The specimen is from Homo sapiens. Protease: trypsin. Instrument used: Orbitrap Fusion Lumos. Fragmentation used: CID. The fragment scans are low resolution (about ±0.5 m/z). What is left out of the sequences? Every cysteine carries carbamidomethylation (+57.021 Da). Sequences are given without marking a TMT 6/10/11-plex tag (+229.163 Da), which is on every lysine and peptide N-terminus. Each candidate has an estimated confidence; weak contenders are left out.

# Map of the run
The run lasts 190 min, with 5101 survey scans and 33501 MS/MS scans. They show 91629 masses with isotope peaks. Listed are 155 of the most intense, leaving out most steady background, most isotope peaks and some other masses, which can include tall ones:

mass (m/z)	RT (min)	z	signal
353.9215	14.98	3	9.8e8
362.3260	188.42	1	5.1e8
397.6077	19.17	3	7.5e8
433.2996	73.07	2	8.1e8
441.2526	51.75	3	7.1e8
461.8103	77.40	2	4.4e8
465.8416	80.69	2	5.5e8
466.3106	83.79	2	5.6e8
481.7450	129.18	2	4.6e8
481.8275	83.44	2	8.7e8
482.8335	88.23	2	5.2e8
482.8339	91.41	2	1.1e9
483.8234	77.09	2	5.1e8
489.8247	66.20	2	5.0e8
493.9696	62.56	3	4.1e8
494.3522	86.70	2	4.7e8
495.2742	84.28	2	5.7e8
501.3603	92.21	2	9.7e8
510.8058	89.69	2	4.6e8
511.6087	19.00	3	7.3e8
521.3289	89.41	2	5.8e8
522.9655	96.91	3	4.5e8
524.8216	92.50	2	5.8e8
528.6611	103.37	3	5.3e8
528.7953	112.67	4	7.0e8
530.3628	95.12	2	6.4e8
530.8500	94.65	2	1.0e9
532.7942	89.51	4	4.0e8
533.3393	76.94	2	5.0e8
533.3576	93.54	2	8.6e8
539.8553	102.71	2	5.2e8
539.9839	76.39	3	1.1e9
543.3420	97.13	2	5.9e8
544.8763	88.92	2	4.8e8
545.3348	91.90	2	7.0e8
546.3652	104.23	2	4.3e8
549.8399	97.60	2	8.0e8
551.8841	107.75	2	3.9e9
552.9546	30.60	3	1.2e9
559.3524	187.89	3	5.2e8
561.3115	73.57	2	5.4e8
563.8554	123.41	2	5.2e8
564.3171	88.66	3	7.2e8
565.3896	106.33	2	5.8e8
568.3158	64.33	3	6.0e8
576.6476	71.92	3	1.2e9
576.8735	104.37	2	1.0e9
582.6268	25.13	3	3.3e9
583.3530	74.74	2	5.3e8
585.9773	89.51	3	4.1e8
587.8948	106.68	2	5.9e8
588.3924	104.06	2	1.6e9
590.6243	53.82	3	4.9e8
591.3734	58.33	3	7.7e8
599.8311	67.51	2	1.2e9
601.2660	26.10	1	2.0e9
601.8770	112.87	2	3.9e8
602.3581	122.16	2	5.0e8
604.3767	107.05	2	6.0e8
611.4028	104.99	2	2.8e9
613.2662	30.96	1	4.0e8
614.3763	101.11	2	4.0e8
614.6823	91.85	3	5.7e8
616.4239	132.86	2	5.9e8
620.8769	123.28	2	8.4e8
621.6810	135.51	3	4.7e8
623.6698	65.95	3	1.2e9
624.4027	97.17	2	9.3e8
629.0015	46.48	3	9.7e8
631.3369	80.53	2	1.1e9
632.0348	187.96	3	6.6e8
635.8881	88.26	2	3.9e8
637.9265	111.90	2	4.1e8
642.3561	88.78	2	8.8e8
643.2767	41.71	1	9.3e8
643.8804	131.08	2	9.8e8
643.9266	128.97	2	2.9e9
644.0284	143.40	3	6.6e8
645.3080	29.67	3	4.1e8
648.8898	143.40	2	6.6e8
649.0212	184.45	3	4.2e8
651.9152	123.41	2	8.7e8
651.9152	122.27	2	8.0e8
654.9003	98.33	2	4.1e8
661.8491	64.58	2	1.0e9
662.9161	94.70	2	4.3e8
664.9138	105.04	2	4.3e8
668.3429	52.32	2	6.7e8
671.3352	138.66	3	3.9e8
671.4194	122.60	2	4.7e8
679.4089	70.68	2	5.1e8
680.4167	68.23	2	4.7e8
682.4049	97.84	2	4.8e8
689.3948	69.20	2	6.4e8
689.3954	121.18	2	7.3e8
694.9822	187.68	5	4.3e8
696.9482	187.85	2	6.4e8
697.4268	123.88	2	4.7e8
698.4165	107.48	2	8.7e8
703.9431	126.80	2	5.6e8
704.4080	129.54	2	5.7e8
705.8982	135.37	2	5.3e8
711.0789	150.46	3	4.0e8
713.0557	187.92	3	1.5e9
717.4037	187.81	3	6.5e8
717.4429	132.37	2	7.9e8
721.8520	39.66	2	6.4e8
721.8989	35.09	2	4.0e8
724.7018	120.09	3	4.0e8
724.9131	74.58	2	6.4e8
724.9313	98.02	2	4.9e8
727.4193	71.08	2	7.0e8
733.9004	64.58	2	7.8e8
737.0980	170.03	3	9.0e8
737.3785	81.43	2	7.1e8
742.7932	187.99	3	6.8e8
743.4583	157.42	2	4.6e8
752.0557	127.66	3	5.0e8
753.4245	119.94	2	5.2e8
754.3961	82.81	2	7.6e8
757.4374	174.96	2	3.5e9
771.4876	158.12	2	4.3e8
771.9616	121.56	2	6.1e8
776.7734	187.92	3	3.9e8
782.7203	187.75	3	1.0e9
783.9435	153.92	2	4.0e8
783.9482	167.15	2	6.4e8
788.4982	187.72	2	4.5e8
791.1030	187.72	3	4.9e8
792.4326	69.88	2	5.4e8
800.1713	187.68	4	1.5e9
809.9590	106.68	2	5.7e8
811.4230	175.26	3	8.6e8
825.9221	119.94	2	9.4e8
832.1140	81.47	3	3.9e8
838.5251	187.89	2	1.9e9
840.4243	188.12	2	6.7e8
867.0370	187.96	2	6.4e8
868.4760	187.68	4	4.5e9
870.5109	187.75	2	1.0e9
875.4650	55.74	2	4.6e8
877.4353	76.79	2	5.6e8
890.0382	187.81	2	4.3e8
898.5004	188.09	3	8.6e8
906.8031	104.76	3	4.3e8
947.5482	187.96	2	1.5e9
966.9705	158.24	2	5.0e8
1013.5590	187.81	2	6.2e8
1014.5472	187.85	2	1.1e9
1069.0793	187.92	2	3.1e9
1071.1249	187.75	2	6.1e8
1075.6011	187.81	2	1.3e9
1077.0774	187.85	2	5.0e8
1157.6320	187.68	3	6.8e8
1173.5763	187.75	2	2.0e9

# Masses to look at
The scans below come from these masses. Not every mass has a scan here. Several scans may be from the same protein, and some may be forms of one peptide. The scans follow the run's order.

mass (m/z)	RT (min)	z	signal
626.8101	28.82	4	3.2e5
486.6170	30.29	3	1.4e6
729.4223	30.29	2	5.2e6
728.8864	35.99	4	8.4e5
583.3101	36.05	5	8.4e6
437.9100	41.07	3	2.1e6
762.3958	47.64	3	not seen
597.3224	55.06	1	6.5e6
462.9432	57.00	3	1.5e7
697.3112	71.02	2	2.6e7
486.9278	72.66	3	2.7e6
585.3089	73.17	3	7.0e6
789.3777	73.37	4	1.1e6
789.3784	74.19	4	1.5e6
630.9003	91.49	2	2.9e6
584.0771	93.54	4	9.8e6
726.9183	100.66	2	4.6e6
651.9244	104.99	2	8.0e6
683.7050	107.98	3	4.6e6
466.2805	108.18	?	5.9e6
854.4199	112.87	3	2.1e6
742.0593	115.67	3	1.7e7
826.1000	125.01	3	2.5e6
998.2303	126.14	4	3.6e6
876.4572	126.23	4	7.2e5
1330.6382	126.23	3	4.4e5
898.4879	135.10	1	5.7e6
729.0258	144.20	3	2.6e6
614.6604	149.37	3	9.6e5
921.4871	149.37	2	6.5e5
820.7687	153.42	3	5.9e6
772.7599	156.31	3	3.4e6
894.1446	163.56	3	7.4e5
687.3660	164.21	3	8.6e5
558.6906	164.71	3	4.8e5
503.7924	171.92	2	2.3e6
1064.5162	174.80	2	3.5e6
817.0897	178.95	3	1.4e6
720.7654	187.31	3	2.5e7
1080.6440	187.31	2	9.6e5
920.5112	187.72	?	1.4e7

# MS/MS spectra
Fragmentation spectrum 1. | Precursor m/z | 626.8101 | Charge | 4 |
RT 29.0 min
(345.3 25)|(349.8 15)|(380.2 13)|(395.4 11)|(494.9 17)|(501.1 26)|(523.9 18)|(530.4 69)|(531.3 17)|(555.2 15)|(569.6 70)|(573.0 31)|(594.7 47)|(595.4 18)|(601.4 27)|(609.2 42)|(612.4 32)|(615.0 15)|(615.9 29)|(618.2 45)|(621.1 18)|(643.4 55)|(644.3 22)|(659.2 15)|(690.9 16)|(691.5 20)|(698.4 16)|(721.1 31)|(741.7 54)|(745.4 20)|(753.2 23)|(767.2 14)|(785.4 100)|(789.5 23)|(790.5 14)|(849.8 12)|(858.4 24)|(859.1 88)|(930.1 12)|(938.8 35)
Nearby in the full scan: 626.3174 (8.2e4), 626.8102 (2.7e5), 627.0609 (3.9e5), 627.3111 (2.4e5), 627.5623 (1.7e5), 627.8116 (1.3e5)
Annotation: y5 (643.4) | y6^2 (501.1) | y7^2 (569.6) | y9^2 (690.9) | y10^2 (741.7) | y10^3 (494.9) | y11^2 (785.4) | y11^3 (523.9) | y12^2 (858.4) | y12^3 (573.0) | y13^2 (938.8) | y14^3 (659.2) | y16^3 (721.1) | b1 (345.3) | b3 (530.4) | b5 (789.5) | b11^2 (753.2) | b15^3 (745.4) | a4 (601.4) | b3 M+1 (531.3) | y5 M+1 (644.3) | b5 M+1 (790.5)
Proposed peptide: N[+0.9840]GQVCFSTQDHKPCNPR
Estimated confidence: strong, 95%
Protein: Protein phosphatase 1B (PPM1B, O75688)

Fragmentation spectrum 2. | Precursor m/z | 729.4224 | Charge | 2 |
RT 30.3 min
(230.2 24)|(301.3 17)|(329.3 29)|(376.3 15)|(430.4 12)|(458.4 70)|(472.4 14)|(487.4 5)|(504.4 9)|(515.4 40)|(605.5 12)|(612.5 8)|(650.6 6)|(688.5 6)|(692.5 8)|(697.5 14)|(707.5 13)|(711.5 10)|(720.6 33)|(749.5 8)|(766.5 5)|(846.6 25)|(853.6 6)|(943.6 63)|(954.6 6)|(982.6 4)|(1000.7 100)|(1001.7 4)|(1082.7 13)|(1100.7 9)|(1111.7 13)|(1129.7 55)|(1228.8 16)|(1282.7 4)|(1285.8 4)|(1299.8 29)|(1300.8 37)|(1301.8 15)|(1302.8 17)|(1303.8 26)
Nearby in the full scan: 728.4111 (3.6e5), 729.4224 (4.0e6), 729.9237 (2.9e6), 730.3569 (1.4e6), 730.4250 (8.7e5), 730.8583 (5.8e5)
Annotation: y1 (376.3) | y2 (504.4) | y3 (605.5) | y4 (692.5) | y5 (749.5) | y6 (846.6) | y7 (943.6) | y7^2 (472.4) | y8 (1000.7) | y9 (1129.7) | b1 (329.3) | b2 (458.4) | b3 (515.4) | b4 (612.5) | b6 (766.5) | b7 (853.6) | b8 (954.6) | b9 (1082.7) | y8-H2O (982.6) | y9-H2O (1111.7) | a1 (301.3) | a2 (430.4) | prec-H2O^2 (720.6) | y8 M+1 (1001.7)
Proposed peptide: VEGPPGSTQK
Estimated confidence: very strong, 99%
Protein: Tyrosine-protein kinase ZAP-70 (ZAP70, P43403)

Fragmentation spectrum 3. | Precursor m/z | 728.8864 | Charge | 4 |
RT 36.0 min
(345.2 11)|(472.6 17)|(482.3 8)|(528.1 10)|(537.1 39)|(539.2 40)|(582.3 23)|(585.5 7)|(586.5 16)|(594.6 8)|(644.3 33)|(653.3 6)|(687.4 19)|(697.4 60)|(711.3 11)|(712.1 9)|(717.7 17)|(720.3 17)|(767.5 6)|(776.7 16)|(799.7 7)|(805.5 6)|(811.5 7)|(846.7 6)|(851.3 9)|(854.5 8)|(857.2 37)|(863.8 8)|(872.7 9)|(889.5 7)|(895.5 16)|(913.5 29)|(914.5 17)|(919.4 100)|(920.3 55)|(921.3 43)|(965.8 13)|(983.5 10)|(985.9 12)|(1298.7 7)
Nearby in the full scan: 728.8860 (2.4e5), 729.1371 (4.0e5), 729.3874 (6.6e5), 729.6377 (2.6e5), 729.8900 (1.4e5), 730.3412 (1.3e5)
Annotation: y3 (586.5) | y4^2 (472.6) | y5^2 (537.1) | y6^2 (594.6) | y10^3 (539.2) | y11^2 (872.7) | y11^3 (582.3) | y13^2 (965.8) | y13^3 (644.3) | y14^3 (687.4) | y17^3 (811.5) | y18^3 (857.2) | b1 (345.2) | b2 (482.3) | b5 (854.5) | b6 (983.5) | b9 (1298.7) | b15^2 (985.9) | b18^3 (846.7) | a4 (697.4)
Proposed peptide: DHNEEEGEETGLRDEKPIK
Estimated confidence: very strong, 99%
Protein: Leucine-rich repeat flightless-interacting protein 1 (LRRFIP1, Q32MZ4)

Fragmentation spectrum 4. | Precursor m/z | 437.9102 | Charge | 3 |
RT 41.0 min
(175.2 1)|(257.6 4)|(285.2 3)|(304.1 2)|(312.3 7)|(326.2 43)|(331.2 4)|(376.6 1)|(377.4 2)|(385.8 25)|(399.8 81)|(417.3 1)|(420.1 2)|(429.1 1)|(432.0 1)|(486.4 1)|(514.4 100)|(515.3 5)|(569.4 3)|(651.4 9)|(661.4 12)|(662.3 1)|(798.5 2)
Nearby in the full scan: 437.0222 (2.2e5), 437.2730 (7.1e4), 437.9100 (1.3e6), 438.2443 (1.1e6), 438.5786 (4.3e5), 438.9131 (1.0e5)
Annotation: y1 (175.2) | y3 (417.3) | y5 (661.4) | y5^2 (331.2) | b3 (651.4) | b3^2 (326.2) | b7^2 (569.4) | y6^2 or b4^2 (399.8) | y4 or b2 (514.4) | y5 M+1 (662.3)
Proposed peptide: FHHFPIER
Estimated confidence: very strong, 99%
Protein: Tyrosine-protein kinase ZAP-70 (ZAP70, P43403)

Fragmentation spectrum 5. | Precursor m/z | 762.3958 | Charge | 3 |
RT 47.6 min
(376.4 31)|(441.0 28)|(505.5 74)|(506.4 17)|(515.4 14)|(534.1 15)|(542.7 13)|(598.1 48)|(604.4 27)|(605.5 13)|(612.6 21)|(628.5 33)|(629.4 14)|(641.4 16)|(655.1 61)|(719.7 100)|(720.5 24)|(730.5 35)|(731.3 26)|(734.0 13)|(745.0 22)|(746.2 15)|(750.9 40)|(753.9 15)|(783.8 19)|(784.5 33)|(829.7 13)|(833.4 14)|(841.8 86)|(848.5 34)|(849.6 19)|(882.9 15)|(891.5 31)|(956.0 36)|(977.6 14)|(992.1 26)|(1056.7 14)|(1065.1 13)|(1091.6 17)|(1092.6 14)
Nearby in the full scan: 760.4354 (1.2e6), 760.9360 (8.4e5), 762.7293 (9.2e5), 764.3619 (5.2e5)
Annotation: y1 (376.4) | y2 (505.5) | y3 (604.4) | y5 (848.5) | y6 (977.6) | y7 (1091.6) | y12^2 (829.7) | b3 (515.4) | b4 (628.5) | b6^2 (441.0) | b8^2 (534.1) | b9^2 (598.1) | b10^2 (655.1) | b11^2 (719.7) | b12^2 (783.8) | b13^2 (841.8) | b15^2 (956.0) | y2 M+1 (506.4) | y3 M+1 (605.5) | b4 M+1 (629.4) | y5 M+1 (849.6) | y7 M+1 (1092.6)
Proposed peptide: SVVLHDEGQNEEDVEK
Estimated confidence: very strong, 99%
Protein: Exosome complex exonuclease RRP44 (DIS3, Q9Y2L1)

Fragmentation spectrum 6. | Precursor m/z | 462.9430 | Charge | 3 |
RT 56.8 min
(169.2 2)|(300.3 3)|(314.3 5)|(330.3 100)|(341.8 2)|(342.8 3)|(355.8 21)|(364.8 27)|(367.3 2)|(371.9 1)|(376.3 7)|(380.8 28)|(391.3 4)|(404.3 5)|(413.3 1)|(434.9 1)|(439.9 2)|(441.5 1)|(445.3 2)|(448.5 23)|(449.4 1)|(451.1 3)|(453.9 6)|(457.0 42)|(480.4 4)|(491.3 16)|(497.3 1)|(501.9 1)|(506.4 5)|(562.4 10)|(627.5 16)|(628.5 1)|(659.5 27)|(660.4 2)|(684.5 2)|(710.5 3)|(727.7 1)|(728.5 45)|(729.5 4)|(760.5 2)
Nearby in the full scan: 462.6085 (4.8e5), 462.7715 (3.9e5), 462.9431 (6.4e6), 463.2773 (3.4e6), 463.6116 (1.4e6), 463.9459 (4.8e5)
Annotation: y1 (376.3) | y2 (491.3) | y3 (562.4) | y4 (659.5) | y4^2 (330.3) | y5 (760.5) | y5^2 (380.8) | b1 (367.3) | b2 (480.4) | b3 (627.5) | b3^2 (314.3) | b4 (728.5) | b4^2 (364.8) | b6^2 (448.5) | b7^2 (506.4) | b4-H2O (710.5) | b4-H2O^2 (355.8) | b5-H2O^2 (404.3) | b6-H2O^2 (439.9) | prec-H2O^3 (457.0) | b3 M+1 (628.5) | y4 M+1 (660.4) | b4 M+1 (729.5)
Proposed peptide: HLFTPADK
Estimated confidence: very strong, 99%
Protein: Exosome complex exonuclease RRP44 (DIS3, Q9Y2L1)

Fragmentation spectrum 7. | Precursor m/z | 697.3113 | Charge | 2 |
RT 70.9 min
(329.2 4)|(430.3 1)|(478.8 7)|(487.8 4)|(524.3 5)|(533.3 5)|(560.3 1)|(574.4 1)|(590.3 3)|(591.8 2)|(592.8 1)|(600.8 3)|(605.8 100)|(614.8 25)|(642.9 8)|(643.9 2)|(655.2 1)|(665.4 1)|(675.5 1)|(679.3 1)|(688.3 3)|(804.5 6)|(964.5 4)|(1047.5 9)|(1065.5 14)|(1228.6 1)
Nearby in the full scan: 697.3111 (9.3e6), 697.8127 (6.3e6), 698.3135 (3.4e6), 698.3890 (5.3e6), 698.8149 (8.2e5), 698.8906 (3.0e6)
Annotation: y2 (329.2) | y3 (430.3) | y4 (590.3) | b3 (574.4) | b4 (675.5) | b5 (804.5) | b6 (964.5) | b7 (1065.5) | b8 (1228.6) | b7-H2O (1047.5) | prec-H2O^2 (688.3)
Proposed peptide: SQETECTYF
Estimated confidence: very strong, 99%
Protein: Malate dehydrogenase, mitochondrial (MDH2, P40926)

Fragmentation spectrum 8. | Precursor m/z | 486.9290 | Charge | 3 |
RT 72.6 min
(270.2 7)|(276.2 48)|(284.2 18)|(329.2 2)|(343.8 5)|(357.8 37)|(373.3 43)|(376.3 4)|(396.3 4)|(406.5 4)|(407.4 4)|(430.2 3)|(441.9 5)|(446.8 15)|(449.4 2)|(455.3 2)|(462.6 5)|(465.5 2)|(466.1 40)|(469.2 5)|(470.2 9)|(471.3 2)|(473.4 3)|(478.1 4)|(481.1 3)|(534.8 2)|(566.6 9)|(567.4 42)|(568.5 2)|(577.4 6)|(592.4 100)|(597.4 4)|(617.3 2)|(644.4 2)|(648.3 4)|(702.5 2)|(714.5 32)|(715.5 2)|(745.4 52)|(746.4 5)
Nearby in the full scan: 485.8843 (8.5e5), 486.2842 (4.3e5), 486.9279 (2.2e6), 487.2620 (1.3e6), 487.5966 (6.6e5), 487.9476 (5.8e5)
Annotation: y2 (276.2) | y4 (577.4) | y5 (648.3) | y6 (745.4) | y6^2 (373.3) | y7^2 (446.8) | b3 (567.4) | b3^2 (284.2) | b4 (714.5) | b4^2 (357.8) | b5^2 (406.5) | b6^2 (441.9) | b7^2 (534.8) | b8^2 (592.4) | b3 M+1 (568.5) | b4 M+1 (715.5) | y6 M+1 (746.4)
Proposed peptide: VTHFPAWDTR
Estimated confidence: very strong, 99%
Protein: G patch domain and ankyrin repeat-containing protein 1 (GPANK1, O95872)

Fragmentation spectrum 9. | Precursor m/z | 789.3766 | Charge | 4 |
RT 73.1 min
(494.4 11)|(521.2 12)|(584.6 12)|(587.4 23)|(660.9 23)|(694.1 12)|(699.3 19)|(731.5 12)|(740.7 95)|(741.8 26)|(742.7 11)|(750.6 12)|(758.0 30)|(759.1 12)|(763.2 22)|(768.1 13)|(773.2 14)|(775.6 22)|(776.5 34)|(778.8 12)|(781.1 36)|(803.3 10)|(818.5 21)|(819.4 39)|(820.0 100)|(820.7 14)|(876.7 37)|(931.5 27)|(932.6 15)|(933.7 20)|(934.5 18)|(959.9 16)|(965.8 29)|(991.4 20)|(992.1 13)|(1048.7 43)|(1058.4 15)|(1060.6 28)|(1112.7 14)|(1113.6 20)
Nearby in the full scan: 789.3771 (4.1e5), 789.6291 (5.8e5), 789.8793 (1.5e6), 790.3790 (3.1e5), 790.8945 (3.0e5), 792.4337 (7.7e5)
Annotation: y13^2 (740.7) | y15^2 (819.4) | y17^2 (933.7) | y18^2 (991.4) | y19^3 (699.3) | y20^2 (1112.7) | b6 (818.5) | b7 (931.5) | b8 (1060.6) | b18^2 (1058.4) | b7 M+1 (932.6)
Proposed peptide: ALDSN[+0.9840]SLENDDLSAPGREPGHFNPESR
Estimated confidence: moderate, 65%
Alternatives: ALDSNSLENDDLSAPGREPGHFN[+0.9840]PESR [very weak, 15%]; another sequence or form [very weak, 20%]
The fragments leave the site open.
Protein: Leucine-rich repeat flightless-interacting protein 1 (LRRFIP1, Q32MZ4), if the peptide is right

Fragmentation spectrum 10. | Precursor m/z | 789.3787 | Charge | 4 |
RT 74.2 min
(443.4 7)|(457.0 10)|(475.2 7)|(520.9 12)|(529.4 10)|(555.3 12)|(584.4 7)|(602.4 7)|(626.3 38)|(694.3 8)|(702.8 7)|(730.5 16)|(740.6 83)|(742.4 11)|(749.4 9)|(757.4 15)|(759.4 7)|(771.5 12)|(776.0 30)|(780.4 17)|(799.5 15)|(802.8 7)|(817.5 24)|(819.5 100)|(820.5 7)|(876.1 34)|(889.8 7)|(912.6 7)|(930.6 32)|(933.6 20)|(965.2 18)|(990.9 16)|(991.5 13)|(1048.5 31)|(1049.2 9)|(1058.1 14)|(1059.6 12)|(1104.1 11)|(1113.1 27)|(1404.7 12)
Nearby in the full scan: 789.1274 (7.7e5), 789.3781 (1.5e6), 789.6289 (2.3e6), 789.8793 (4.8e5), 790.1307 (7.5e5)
Annotation: y5 (602.4) | y6 (749.4) | y9^2 (520.9) | y13^2 (740.6) | y14^2 (776.0) | y15^2 (819.5) | y16^2 (876.1) | y17^2 (933.6) | y18^2 (990.9) | y19^2 (1048.5) | y20^2 (1113.1) | y21^3 (780.4) | b3 (529.4) | b5 (730.5) | b6 (817.5) | b7 (930.6) | b8 (1059.6) | b11 (1404.7) | b11^2 (702.8) | b12^2 (759.4) | b18^2 (1058.1) | b23^3 (889.8) | b25^3 (965.2) | y5-H2O (584.4) | y20-H2O^2 (1104.1) | b6-H2O (799.5) | b7-H2O (912.6)
Proposed peptide: ALDSNSLEN[+0.9840]DDLSAPGREPGHFNPESR
Estimated confidence: strong, 95%
Protein: Leucine-rich repeat flightless-interacting protein 1 (LRRFIP1, Q32MZ4)

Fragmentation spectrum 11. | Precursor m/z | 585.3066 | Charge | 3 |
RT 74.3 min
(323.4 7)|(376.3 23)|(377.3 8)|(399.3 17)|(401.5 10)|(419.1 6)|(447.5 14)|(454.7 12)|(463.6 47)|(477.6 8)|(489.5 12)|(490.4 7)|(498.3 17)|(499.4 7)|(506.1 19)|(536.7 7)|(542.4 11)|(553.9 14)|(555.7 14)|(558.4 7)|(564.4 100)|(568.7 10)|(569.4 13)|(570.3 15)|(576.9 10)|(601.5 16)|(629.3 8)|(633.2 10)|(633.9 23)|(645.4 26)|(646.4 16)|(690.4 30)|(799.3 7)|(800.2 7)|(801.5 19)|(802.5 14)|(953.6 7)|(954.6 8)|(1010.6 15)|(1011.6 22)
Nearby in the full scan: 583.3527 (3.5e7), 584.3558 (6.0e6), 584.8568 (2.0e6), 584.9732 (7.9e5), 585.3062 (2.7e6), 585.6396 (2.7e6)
Annotation: nothing assigned
Proposed peptide: none found

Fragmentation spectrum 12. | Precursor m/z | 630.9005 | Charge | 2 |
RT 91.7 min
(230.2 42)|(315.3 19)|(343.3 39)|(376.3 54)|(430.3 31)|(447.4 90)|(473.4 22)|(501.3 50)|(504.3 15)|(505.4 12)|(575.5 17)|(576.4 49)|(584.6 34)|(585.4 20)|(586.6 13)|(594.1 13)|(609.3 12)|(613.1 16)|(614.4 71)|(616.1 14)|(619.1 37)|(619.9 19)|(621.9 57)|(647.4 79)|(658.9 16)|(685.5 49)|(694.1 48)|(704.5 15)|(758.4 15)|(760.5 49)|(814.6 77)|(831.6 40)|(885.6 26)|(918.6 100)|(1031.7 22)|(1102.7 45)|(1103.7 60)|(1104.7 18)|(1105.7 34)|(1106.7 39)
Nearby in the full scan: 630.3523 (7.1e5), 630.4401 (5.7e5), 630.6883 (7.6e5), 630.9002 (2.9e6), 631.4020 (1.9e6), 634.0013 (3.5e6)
Annotation: y1 (376.3) | y2 (447.4) | y3 (576.4) | y4 (647.4) | y5 (760.5) | y6 (831.6) | y7 (918.6) | b1 (343.3) | b2 (430.3) | b3 (501.3) | b4 (614.4) | b5 (685.5) | b6 (814.6) | b7 (885.6) | a1 (315.3) | a3 (473.4) | prec-H2O^2 (621.9)
Proposed peptide: LSALAEAK
Estimated confidence: very strong, 99%
Protein: Protein MCM10 homolog (MCM10, Q7L590)

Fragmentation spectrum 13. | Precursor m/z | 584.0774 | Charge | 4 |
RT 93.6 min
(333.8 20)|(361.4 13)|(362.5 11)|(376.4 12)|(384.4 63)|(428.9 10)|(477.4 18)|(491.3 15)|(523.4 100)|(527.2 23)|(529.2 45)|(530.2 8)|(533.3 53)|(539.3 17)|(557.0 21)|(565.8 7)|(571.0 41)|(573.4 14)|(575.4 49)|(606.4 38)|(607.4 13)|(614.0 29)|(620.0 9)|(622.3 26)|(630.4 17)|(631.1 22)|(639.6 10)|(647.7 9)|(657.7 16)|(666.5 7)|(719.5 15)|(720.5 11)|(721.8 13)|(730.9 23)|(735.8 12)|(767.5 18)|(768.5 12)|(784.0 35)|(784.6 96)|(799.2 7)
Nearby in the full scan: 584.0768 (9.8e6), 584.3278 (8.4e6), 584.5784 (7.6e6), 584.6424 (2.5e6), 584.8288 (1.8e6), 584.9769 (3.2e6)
Annotation: y1 (376.4) | y2 (477.4) | y3 (606.4) | y4 (719.5) | y5^2 (428.9) | y12^2 (735.8) | y13^2 (784.0) | y13^3 (523.4) | b4 (666.5) | b4^2 (333.8) | b5 (767.5) | b5^2 (384.4) | b11^2 (639.6) | b11-H2O^2 (630.4) | b14-H2O^2 (799.2) | y3 M+1 (607.4)
Proposed peptide: DIAHTPGVAADLSHIETK
Estimated confidence: very strong, 99%
Protein: Malate dehydrogenase, mitochondrial (MDH2, P40926)

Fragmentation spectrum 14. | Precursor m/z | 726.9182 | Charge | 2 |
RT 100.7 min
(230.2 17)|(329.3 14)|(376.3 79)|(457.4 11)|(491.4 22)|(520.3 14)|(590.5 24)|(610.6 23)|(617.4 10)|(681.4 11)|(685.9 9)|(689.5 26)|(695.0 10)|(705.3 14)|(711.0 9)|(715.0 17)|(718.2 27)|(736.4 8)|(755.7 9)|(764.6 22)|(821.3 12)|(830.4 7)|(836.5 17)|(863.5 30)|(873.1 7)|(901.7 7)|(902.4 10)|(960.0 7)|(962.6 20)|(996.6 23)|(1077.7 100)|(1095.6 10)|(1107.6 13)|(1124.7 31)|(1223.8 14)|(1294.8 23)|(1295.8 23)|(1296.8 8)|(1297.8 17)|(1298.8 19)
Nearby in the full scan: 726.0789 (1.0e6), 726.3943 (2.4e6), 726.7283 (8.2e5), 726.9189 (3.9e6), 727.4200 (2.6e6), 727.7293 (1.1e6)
Annotation: y1 (376.3) | y2 (491.4) | y3 (590.5) | y4 (689.5) | y5 (836.5) | y6 (996.6) | y7 (1124.7) | b1 (329.3) | b2 (457.4) | b3 (617.4) | b4 (764.6) | b5 (863.5) | b6 (962.6) | b7 (1077.7) | y7-NH3 (1107.6) | a4 (736.4) | prec-H2O^2 (718.2)
Proposed peptide: VQCFVVDK
Estimated confidence: very strong, 99%
Protein: Rab proteins geranylgeranyltransferase component A 2 (CHML, P26374)

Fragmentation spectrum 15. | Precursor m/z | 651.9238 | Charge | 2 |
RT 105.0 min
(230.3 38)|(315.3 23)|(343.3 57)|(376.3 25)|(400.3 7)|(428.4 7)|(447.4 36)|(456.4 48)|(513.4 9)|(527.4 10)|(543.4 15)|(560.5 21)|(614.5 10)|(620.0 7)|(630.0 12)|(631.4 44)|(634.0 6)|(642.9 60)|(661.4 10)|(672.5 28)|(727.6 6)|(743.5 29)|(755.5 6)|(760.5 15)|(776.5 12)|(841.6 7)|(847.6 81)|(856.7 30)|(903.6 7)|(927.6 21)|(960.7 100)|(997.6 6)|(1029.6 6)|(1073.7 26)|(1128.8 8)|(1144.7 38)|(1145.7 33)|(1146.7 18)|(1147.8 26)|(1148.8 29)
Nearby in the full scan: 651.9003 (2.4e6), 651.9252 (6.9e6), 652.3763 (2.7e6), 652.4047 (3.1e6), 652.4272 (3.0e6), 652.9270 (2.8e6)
Annotation: y1 (376.3) | y2 (447.4) | y3 (560.5) | y4 (631.4) | y5 (760.5) | y6 (847.6) | y7 (960.7) | b1 (343.3) | b2 (456.4) | b3 (543.4) | b4 (672.5) | b5 (743.5) | b6 (856.7) | b7 (927.6) | y4-NH3 (614.5) | a1 (315.3) | a2 (428.4) | prec-H2O^2 (642.9)
Proposed peptide: IISEAIAK
Estimated confidence: very strong, 99%
Protein: Chromodomain-helicase-DNA-binding protein 9 (CHD9, Q3L8U1)

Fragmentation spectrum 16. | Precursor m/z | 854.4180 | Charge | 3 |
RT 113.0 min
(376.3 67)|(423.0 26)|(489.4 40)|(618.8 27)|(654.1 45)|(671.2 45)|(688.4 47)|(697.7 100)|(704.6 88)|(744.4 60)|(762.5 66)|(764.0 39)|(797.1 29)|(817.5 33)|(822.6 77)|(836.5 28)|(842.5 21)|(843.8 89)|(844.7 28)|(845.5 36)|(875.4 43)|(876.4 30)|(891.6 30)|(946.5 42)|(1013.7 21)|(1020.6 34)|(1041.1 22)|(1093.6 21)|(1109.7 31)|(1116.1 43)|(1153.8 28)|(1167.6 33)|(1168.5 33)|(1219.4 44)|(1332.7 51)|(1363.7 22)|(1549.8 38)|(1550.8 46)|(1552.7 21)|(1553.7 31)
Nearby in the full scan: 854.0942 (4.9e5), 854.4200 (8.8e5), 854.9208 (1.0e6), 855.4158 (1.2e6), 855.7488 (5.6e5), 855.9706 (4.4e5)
Annotation: y1 (376.3) | y2 (489.4) | y5^2 (423.0) | y9^2 (654.1) | y10^2 (697.7) | y12^2 (843.8) | b17^2 (1093.6)
Proposed peptide: PM[+15.9949]DTSVYESPYSDPEELK
Estimated confidence: strong, 90%
Protein: Tyrosine-protein kinase ZAP-70 (ZAP70, P43403)

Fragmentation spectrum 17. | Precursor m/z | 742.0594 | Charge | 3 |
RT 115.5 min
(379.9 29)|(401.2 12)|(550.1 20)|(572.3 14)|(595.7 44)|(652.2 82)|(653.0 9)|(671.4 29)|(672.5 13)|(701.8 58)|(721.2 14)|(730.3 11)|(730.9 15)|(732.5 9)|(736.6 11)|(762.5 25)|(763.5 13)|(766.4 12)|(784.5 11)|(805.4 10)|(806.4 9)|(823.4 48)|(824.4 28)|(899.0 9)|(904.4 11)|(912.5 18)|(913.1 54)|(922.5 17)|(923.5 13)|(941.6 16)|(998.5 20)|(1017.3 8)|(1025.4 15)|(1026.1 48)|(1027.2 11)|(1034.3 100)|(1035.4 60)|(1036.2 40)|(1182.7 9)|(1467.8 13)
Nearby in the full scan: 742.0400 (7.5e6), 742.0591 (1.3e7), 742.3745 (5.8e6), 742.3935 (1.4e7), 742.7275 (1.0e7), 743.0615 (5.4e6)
Annotation: y4^2 (379.9) | y9^2 (721.2) | b4 (572.3) | b5 (671.4) | b6 (784.5) | b6-H2O (766.4) | y3 or b2 (401.2) | b14^2 or b8-H2O (1025.4) | b5 M+1 (672.5)
Proposed peptide: NGGNVLQMMYEKPER
Estimated confidence: very strong, 99%
Protein: Deoxycytidine kinase (DCK, P27707)

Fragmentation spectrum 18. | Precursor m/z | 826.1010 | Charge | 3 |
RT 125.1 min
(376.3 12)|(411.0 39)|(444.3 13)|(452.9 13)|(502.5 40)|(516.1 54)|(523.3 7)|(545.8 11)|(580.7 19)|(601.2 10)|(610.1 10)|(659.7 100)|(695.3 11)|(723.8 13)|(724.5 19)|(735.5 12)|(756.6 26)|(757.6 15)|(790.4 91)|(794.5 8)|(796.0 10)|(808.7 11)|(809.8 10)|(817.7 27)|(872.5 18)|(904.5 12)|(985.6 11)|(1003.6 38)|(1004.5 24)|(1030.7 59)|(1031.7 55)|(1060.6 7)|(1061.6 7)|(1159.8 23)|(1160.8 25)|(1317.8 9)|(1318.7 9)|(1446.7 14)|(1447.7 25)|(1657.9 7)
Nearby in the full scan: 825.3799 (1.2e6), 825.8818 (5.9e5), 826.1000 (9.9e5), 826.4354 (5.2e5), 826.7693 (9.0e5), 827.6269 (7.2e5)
Annotation: y1 (376.3) | y2 (523.3) | y5^2 (411.0) | y7 (1030.7) | y7^2 (516.1) | y8 (1159.8) | y8^2 (580.7) | b6 (904.5) | b6^2 (452.9) | b7 (1003.6) | b7^2 (502.5) | b8^2 (545.8) | b9^2 (610.1) | b10 (1317.8) | b10^2 (659.7) | b11 (1446.7) | b11^2 (723.8) | b7-H2O (985.6) | b7 M+1 (1004.5) | b10 M+1 (1318.7)
Proposed peptide: QGCEEAVSQVEPLPSLM[+15.9949]K
Estimated confidence: very strong, 99%
Protein: Germinal-center associated nuclear protein (MCM3AP, O60318)

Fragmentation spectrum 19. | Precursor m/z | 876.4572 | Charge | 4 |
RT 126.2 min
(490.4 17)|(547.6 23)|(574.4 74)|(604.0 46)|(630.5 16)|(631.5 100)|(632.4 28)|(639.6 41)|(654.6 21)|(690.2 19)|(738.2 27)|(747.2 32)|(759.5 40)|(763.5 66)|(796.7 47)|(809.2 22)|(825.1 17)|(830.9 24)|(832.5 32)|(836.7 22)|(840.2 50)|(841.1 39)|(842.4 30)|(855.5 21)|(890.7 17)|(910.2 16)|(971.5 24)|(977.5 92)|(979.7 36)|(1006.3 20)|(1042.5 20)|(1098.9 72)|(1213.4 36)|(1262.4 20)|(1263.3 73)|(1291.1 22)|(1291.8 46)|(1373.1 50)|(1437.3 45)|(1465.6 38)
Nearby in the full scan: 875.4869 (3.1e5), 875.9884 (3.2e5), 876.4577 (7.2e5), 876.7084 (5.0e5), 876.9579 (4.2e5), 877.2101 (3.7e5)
Annotation: y3 (574.4) | y4 (631.5) | y5 (759.5) | y7 (979.7) | y7^2 (490.4) | b5 (763.5) | b8^2 (547.6) | b9^2 (604.0) | b10^2 (639.6) | b11^2 (690.2) | b15^2 (890.7) | b18^2 (1042.5) | b19^2 (1098.9) | b21^2 (1213.4) | b22^2 (1262.4) | b23^2 (1291.1) | b24^2 (1373.1) | b26^2 (1465.6)
Proposed peptide: HGIILNSEIATN[+0.9840]GETSDTLNNVGYQGPTK
Estimated confidence: moderate, 75%
Alternatives: HGIILN[+0.9840]SEIATNGETSDTLNNVGYQGPTK [very weak, 10%]; HGIILNSEIATNGETSDTLNN[+0.9840]VGYQGPTK [very weak, 5%]
The fragments leave the site open.
Protein: Leucine-rich repeat flightless-interacting protein 1 (LRRFIP1, Q32MZ4)

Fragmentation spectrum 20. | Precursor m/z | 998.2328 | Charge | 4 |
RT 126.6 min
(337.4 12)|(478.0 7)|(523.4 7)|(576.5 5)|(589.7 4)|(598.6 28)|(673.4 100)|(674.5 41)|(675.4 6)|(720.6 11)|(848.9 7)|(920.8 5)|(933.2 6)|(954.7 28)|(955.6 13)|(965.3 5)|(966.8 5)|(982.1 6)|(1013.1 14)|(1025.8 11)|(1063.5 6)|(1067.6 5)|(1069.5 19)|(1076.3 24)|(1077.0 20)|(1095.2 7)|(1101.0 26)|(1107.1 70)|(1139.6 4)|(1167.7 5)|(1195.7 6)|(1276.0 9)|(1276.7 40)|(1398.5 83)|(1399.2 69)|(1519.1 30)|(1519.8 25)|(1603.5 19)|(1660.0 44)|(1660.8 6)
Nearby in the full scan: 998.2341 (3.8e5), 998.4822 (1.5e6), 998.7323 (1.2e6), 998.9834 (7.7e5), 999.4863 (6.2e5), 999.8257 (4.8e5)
Annotation: y3 (576.5) | y4 (673.4) | y4^2 (337.4) | y7 (954.7) | y7^2 (478.0) | y10 (1195.7) | y10^2 (598.6) | y12^2 (720.6) | y16^2 (920.8) | b21^2 (1025.8) | b22^2 (1076.3) | b26^2 (1276.0) | b28^2 (1398.5) | b31^2 (1519.1) | y19-H2O^2 (1069.5) | y4 M+1 (674.5) | y7 M+1 (955.6)
Proposed peptide: DFCVHGGAGGGAGSSGGSSSQTPSTDPFPGSPAIPAEK
Estimated confidence: strong, 90%
Protein: Integrator complex subunit 5 (INTS5, Q6P9B9)

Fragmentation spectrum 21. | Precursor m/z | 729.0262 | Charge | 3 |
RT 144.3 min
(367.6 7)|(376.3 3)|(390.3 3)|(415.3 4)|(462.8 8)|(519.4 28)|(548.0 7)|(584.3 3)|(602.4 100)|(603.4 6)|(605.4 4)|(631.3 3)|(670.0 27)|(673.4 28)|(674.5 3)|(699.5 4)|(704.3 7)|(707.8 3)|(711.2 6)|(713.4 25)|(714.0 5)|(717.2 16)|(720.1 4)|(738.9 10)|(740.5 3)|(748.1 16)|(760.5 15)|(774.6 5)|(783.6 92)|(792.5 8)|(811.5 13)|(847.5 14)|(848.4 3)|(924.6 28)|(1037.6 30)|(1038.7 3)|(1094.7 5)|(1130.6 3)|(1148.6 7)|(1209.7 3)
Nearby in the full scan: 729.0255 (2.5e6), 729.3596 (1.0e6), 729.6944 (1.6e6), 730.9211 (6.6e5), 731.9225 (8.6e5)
Annotation: y3 (390.3) | y5 (602.4) | y6 (673.4) | y7 (760.5) | y8 (847.5) | y11 (1148.6) | y12^2 (631.3) | b4 (740.5) | b5 (811.5) | b6 (924.6) | b6^2 (462.8) | b7 (1037.6) | b7^2 (519.4) | b8 (1094.7) | b9 (1209.7) | b9^2 (605.4) | b10^2 (670.0) | b11^2 (713.4) | b13^2 (792.5) | y5-H2O (584.3) | y11-H2O (1130.6) | b12-H2O^2 (748.1) | b13-H2O^2 or a5 (783.6) | y5 M+1 (603.4) | y6 M+1 (674.5) | y8 M+1 (848.4) | b7 M+1 (1038.7)
Proposed peptide: AFYEALIGDESSAPDSQR
Estimated confidence: very strong, 99%
Protein: G patch domain and ankyrin repeat-containing protein 1 (GPANK1, O95872)

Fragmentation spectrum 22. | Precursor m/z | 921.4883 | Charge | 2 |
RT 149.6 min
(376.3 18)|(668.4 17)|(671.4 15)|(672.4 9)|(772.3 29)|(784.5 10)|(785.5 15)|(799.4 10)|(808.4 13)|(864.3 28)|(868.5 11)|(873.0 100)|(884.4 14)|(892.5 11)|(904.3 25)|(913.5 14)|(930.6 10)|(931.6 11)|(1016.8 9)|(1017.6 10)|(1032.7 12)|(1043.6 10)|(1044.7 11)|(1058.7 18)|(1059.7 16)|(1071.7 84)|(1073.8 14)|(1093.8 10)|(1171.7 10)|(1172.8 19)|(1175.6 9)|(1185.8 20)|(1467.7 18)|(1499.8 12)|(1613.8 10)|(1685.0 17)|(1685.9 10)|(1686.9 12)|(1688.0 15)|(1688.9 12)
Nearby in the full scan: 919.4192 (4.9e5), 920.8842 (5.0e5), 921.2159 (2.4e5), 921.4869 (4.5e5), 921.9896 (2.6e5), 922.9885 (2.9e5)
Annotation: y1 (376.3) | y3 (668.4) | y4 (799.4) | y5 (930.6) | y6 (1058.7) | y7 (1171.7) | b5 (671.4) | b6 (784.5) | b8 (1043.6)
Proposed peptide: NGGNVLQMMYEK
Estimated confidence: strong, 90%
Protein: Deoxycytidine kinase (DCK, P27707)

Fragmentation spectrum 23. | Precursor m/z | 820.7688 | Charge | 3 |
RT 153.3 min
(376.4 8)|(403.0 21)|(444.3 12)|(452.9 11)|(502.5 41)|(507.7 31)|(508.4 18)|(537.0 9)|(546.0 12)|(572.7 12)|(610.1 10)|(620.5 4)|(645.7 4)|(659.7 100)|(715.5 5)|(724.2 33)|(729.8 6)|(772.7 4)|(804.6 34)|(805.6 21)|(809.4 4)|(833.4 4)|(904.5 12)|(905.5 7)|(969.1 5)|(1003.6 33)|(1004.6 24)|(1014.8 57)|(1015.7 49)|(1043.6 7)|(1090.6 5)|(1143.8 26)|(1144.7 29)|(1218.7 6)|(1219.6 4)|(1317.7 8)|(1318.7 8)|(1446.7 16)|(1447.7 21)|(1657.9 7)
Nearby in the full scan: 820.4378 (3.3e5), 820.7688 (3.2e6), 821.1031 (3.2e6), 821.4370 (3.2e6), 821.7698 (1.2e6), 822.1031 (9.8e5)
Compared with scan 18, the neutral mass is about 16.00 Da lighter. The peaks in common include that scan's b7^2, b8^2, b9^2, b10, b10^2, b11, b11^2 and y1. Moved by the same mass, divided by the ion's charge: scan 18's y5^2 to 403.0, y7 to 1014.8, y8 to 1143.8, y8^2 to 572.7.
Annotation: y1 (376.4) | y3 (620.5) | y5 (804.6) | y5^2 (403.0) | y7 (1014.8) | y8 (1143.8) | y8^2 (572.7) | y11^2 (729.8) | b5 (833.4) | b6 (904.5) | b6^2 (452.9) | b7 (1003.6) | b7^2 (502.5) | b8 (1090.6) | b8^2 (546.0) | b9 (1218.7) | b9^2 (610.1) | b10 (1317.7) | b10^2 (659.7) | b11 (1446.7) | b11^2 (724.2) | b12^2 (772.7) | y5 M+1 (805.6) | b6 M+1 (905.5) | b7 M+1 (1004.6) | b9 M+1 (1219.6)
Proposed peptide: QGCEEAVSQVEPLPSLMK
Estimated confidence: very strong, 99%
Protein: Germinal-center associated nuclear protein (MCM3AP, O60318)

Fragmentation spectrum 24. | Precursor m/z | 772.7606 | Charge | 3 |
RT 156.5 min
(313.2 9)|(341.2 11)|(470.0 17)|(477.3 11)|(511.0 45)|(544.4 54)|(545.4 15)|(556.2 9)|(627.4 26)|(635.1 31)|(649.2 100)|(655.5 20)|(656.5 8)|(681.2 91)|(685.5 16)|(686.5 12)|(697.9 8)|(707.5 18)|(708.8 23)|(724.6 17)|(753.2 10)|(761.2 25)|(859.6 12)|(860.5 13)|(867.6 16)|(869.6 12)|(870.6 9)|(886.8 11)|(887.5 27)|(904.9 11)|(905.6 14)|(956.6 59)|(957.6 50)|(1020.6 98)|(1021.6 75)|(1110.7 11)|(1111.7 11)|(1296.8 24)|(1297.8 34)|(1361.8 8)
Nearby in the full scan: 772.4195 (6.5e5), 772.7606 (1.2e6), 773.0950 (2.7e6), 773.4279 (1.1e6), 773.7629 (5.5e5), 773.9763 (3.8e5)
Annotation: y3 (544.4) | y4 (707.5) | y7 (1020.6) | y7^2 (511.0) | y10^2 (681.2) | y11^2 (724.6) | b5 (655.5) | b7 (869.6) | b8 (956.6) | b10 (1110.7) | b10^2 (556.2) | b11 (1296.8) | b11^2 (649.2) | b12^2 (697.9) | y6-H2O (905.6) | y3 M+1 (545.4) | b5 M+1 (656.5) | b7 M+1 (870.6) | y7 M+1 (1021.6)
Proposed peptide: APSGIITSPGWPSEYPAK
Estimated confidence: strong, 90%
Protein: Low-density lipoprotein receptor-related protein 12 (LRP12, Q9Y561)

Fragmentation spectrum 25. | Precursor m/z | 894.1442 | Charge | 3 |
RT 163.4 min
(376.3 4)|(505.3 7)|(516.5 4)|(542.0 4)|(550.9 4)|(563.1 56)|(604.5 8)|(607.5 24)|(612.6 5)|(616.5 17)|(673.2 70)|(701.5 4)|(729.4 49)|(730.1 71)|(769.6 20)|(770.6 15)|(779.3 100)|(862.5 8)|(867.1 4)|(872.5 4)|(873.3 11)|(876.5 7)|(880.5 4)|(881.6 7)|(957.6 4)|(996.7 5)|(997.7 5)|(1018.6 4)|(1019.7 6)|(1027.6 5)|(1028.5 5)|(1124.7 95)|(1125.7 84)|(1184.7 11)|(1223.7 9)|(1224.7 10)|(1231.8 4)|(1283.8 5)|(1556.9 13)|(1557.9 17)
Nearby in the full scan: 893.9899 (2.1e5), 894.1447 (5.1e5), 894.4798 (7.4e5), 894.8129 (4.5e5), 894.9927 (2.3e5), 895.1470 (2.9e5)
Annotation: y4 (505.3) | y10 (1027.6) | y11 (1124.7) | y11^2 (563.1) | y12 (1223.7) | y12^2 (612.6) | b7^2 (516.5) | b9 (1231.8) | b9^2 (616.5) | b10^2 (673.2) | b11^2 (729.4) | b12 (1556.9) | b12^2 (779.3) | y11 M+1 (1125.7)
Proposed peptide: TDLDQQTSILIVPPAEPGACAVR
Estimated confidence: strong, 90%
Protein: Rab proteins geranylgeranyltransferase component A 2 (CHML, P26374)

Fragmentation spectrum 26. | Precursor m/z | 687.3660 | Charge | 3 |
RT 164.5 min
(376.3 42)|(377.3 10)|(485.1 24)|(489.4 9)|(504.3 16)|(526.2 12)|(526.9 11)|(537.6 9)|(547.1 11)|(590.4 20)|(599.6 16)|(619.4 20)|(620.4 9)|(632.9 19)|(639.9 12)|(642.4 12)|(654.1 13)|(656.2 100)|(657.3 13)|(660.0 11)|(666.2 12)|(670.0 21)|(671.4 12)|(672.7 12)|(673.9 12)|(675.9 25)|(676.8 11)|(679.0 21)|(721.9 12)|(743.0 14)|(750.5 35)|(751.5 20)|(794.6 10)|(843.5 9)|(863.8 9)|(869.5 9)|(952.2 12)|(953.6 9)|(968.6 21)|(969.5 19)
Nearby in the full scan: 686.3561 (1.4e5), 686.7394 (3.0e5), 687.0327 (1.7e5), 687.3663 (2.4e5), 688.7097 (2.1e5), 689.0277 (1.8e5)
Annotation: y1 (376.3) | y2 (504.3) | y3 (619.4) | y4 (750.5) | y7^2 (547.1) | b5 (869.5) | b6 (968.6) | b8^2 (599.6) | b9^2 (656.2) | b8-H2O^2 (590.4) | y1 M+1 (377.3) | y3 M+1 (620.4) | y4 M+1 (751.5)
Proposed peptide: TM[+15.9949]DYLVTQIMDQK
Estimated confidence: very strong, 99%
Protein: Germinal-center associated nuclear protein (MCM3AP, O60318)

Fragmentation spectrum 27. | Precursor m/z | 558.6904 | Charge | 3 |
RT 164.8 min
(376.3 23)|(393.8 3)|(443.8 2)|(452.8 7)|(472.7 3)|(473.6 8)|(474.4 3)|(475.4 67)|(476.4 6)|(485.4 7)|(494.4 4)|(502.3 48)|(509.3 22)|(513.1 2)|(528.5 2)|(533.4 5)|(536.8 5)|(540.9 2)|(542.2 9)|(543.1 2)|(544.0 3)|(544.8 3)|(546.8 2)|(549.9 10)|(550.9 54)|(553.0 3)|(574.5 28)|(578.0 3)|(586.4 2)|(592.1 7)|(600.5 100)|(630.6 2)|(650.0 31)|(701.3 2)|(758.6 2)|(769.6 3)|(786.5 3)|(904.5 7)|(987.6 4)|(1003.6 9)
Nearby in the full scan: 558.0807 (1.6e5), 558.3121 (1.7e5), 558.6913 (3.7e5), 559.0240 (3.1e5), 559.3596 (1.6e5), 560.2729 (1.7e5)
Annotation: y1 (376.3) | y2 (475.4) | y3 (574.5) | b5 (786.5) | b5^2 (393.8) | b7 (987.6) | b7^2 (494.4) | b8^2 (550.9) | b9^2 (600.5) | b10^2 (650.0) | b5-NH3 (769.6) | b7-H2O^2 (485.4) | y2 M+1 (476.4)
Proposed peptide: IQTTLSNLVVK
Estimated confidence: very strong, 99%
Protein: Protein MCM10 homolog (MCM10, Q7L590)

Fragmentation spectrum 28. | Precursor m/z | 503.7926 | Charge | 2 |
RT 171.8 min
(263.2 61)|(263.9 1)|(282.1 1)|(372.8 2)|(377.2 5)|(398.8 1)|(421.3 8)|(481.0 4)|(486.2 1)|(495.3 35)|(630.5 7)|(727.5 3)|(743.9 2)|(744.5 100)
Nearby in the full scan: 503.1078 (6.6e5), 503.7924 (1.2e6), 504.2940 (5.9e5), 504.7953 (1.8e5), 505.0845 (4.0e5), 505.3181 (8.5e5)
Annotation: y2 (263.2) | y3 (377.2) | b4 (630.5) | b5 (744.5) | b5-NH3 (727.5)
Proposed peptide: SLSLNPF
Estimated confidence: moderate, 70%
Alternatives: another sequence or form [very weak, 30%]
Protein: Cell division cycle protein 27 homolog (CDC27, P30260), if the peptide is right

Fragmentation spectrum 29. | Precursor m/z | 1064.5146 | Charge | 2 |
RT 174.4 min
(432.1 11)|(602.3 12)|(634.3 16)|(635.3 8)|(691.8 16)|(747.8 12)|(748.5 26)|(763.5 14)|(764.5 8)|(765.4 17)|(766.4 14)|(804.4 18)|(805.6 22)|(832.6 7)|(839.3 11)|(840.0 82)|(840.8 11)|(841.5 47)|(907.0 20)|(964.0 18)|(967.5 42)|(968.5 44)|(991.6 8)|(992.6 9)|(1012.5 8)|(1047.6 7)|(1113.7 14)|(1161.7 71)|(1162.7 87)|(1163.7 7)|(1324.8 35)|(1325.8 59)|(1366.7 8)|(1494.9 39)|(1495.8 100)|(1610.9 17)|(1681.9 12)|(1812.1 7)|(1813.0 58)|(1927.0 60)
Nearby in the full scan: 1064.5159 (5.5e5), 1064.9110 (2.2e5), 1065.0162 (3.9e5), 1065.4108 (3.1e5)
Annotation: y6 (634.3) | y8 (804.4) | y9 (967.5) | b5 (763.5) | b7 (991.6) | b9 (1161.7) | b10 (1324.8) | b12 (1494.9) | b15 (1812.1) | y6 M+1 (635.3) | b5 M+1 (764.5)
Proposed peptide: ETFGVNNAVYGIDAMNPS
Estimated confidence: strong, 90%
Protein: Eukaryotic translation initiation factor 3 subunit J (EIF3J, O75822)

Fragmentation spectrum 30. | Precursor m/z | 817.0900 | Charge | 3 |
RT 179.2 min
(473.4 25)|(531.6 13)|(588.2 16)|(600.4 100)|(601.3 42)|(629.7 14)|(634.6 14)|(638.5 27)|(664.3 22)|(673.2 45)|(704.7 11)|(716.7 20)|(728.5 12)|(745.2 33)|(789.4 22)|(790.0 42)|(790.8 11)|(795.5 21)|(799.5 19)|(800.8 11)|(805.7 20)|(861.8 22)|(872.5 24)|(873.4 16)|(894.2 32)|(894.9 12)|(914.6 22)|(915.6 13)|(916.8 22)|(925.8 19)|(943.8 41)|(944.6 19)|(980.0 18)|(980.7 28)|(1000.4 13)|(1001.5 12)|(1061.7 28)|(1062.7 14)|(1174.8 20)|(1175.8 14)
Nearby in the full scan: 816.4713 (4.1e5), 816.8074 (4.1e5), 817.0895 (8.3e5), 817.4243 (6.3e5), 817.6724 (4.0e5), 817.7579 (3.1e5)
Annotation: y5 (600.4) | y6 (728.5) | y8 (872.5) | y10 (1000.4) | y13^2 (638.5) | b7 (914.6) | b8 (1061.7) | b9 (1174.8) | b16^2 (861.8) | b17^2 (925.8) | b11-H2O^2 (673.2) | b13-H2O^2 (745.2) | y12^2 or b9^2 (588.2) | y5 M+1 (601.3) | y8 M+1 (873.4) | b7 M+1 (915.6) | b8 M+1 (1062.7) | b9 M+1 (1175.8)
Proposed peptide: GNSELLAFLTSSGAGSQPEAQR
Estimated confidence: strong, 90%
Protein: Probable tRNA (uracil-O(2)-)-methyltransferase (TRMT44, Q8IYL2)

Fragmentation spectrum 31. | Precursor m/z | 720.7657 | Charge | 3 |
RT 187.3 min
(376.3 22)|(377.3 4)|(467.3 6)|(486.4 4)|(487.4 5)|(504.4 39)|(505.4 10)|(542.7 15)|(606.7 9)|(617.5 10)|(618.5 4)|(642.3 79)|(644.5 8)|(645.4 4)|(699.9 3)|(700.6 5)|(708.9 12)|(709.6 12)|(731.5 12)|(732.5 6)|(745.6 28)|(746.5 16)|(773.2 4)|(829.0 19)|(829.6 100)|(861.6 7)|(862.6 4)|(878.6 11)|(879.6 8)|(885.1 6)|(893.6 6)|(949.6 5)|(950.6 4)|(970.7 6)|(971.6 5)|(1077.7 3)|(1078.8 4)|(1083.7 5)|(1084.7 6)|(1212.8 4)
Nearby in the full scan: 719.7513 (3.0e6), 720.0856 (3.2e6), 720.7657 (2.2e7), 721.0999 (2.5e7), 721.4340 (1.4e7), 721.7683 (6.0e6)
Annotation: y1 (376.3) | y2 (504.4) | y3 (617.5) | y4 (731.5) | y5 (878.6) | y6 (949.6) | y7 (1077.7) | y10^2 (708.9) | b4 (644.5) | b5 (745.6) | b7 (970.7) | b8 (1083.7) | b8^2 (542.7) | b9^2 (606.7) | b10^2 (642.3) | b13^2 (829.0) | y2-NH3 (487.4) | y5-NH3 (861.6) | y1 M+1 (377.3) | y2 M+1 (505.4) | y3 M+1 (618.5) | b4 M+1 (645.4) | y4 M+1 (732.5) | b5 M+1 (746.5) | y5-NH3 M+1 (862.6) | y5 M+1 (879.6)
Proposed peptide: ISTITPQIQAFNLQK
Estimated confidence: very strong, 99%
Protein: Cell division cycle protein 27 homolog (CDC27, P30260)

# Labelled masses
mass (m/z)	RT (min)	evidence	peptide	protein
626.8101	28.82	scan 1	N[+0.9840]GQVCFSTQDHKPCNPR	PPM1B
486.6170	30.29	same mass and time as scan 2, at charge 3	VEGPPGSTQK	ZAP70
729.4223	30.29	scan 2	VEGPPGSTQK	ZAP70
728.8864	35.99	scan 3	DHNEEEGEETGLRDEKPIK	LRRFIP1
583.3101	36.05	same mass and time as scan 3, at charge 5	DHNEEEGEETGLRDEKPIK	LRRFIP1
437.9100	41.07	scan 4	FHHFPIER	ZAP70
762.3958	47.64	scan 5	SVVLHDEGQNEEDVEK	DIS3
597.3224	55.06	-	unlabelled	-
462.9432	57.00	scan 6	HLFTPADK	DIS3
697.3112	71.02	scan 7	SQETECTYF	MDH2
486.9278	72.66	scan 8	VTHFPAWDTR	GPANK1
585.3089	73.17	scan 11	unlabelled	-
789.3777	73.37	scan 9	ALDSN[+0.9840]SLENDDLSAPGREPGHFNPESR (uncertain)	LRRFIP1, if the peptide is right
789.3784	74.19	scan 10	ALDSNSLEN[+0.9840]DDLSAPGREPGHFNPESR	LRRFIP1
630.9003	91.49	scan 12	LSALAEAK	MCM10
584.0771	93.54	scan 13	DIAHTPGVAADLSHIETK	MDH2
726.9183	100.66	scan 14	VQCFVVDK	CHML
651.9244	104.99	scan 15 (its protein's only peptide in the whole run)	IISEAIAK	CHD9 (rests on one peptide)
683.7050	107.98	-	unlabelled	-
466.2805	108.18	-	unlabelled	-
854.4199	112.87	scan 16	PM[+15.9949]DTSVYESPYSDPEELK	ZAP70
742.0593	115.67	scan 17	NGGNVLQMMYEKPER	DCK
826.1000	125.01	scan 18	QGCEEAVSQVEPLPSLM[+15.9949]K	MCM3AP
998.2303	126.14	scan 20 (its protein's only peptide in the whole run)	DFCVHGGAGGGAGSSGGSSSQTPSTDPFPGSPAIPAEK	INTS5 (rests on one peptide)
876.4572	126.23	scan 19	HGIILNSEIATN[+0.9840]GETSDTLNNVGYQGPTK (site uncertain)	LRRFIP1
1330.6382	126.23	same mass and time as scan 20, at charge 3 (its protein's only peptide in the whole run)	DFCVHGGAGGGAGSSGGSSSQTPSTDPFPGSPAIPAEK	INTS5 (rests on one peptide)
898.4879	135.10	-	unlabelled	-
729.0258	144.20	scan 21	AFYEALIGDESSAPDSQR	GPANK1
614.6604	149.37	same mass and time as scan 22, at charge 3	NGGNVLQMMYEK	DCK
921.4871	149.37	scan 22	NGGNVLQMMYEK	DCK
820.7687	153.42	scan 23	QGCEEAVSQVEPLPSLMK	MCM3AP
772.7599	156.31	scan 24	APSGIITSPGWPSEYPAK	LRP12
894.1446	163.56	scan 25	TDLDQQTSILIVPPAEPGACAVR	CHML
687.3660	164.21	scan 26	TM[+15.9949]DYLVTQIMDQK	MCM3AP
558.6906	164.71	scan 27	IQTTLSNLVVK	MCM10
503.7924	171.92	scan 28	SLSLNPF (uncertain)	CDC27, if the peptide is right
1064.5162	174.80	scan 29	ETFGVNNAVYGIDAMNPS	EIF3J
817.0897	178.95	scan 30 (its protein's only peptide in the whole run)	GNSELLAFLTSSGAGSQPEAQR	TRMT44 (rests on one peptide)
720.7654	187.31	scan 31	ISTITPQIQAFNLQK	CDC27
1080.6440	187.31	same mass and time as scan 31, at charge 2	ISTITPQIQAFNLQK	CDC27
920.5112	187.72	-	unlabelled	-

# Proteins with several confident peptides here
- Scans 2, 4 and 16: 3 peptides of Tyrosine-protein kinase ZAP-70 (ZAP70, P43403). These scans cover residues 56-63, 309-326 and 604-613 of its 619 residues.
- Scans 3, 10 and 19: 3 peptides of Leucine-rich repeat flightless-interacting protein 1 (LRRFIP1, Q32MZ4). These scans cover residues 251-279, 497-515 and 763-789 of its 808 residues. Scan 9 may belong here too.
- Scans 5 and 6: 2 peptides of Exosome complex exonuclease RRP44 (DIS3, Q9Y2L1). These scans cover residues 307-322 and 371-378 of its 958 residues.
- Scans 7 and 13: 2 peptides of Malate dehydrogenase, mitochondrial (MDH2, P40926). These scans cover residues 57-74 and 280-288 of its 338 residues.
- Scans 8 and 21: 2 peptides of G patch domain and ankyrin repeat-containing protein 1 (GPANK1, O95872). These scans cover residues 42-59 and 306-315 of its 356 residues.
- Scans 12 and 27: 2 peptides of Protein MCM10 homolog (MCM10, Q7L590). These scans cover residues 483-493 and 651-658 of its 875 residues.
- Scans 14 and 25: 2 peptides of Rab proteins geranylgeranyltransferase component A 2 (CHML, P26374). These scans cover residues 406-413 and 468-490 of its 656 residues.
- Scans 17 and 22: 2 peptides of Deoxycytidine kinase (DCK, P27707). These scans cover residues 77-91 of its 260 residues.
- Scans 18, 23 and 26: 2 peptides of Germinal-center associated nuclear protein (MCM3AP, O60318). These scans cover residues 272-289 and 700-712 of its 1980 residues.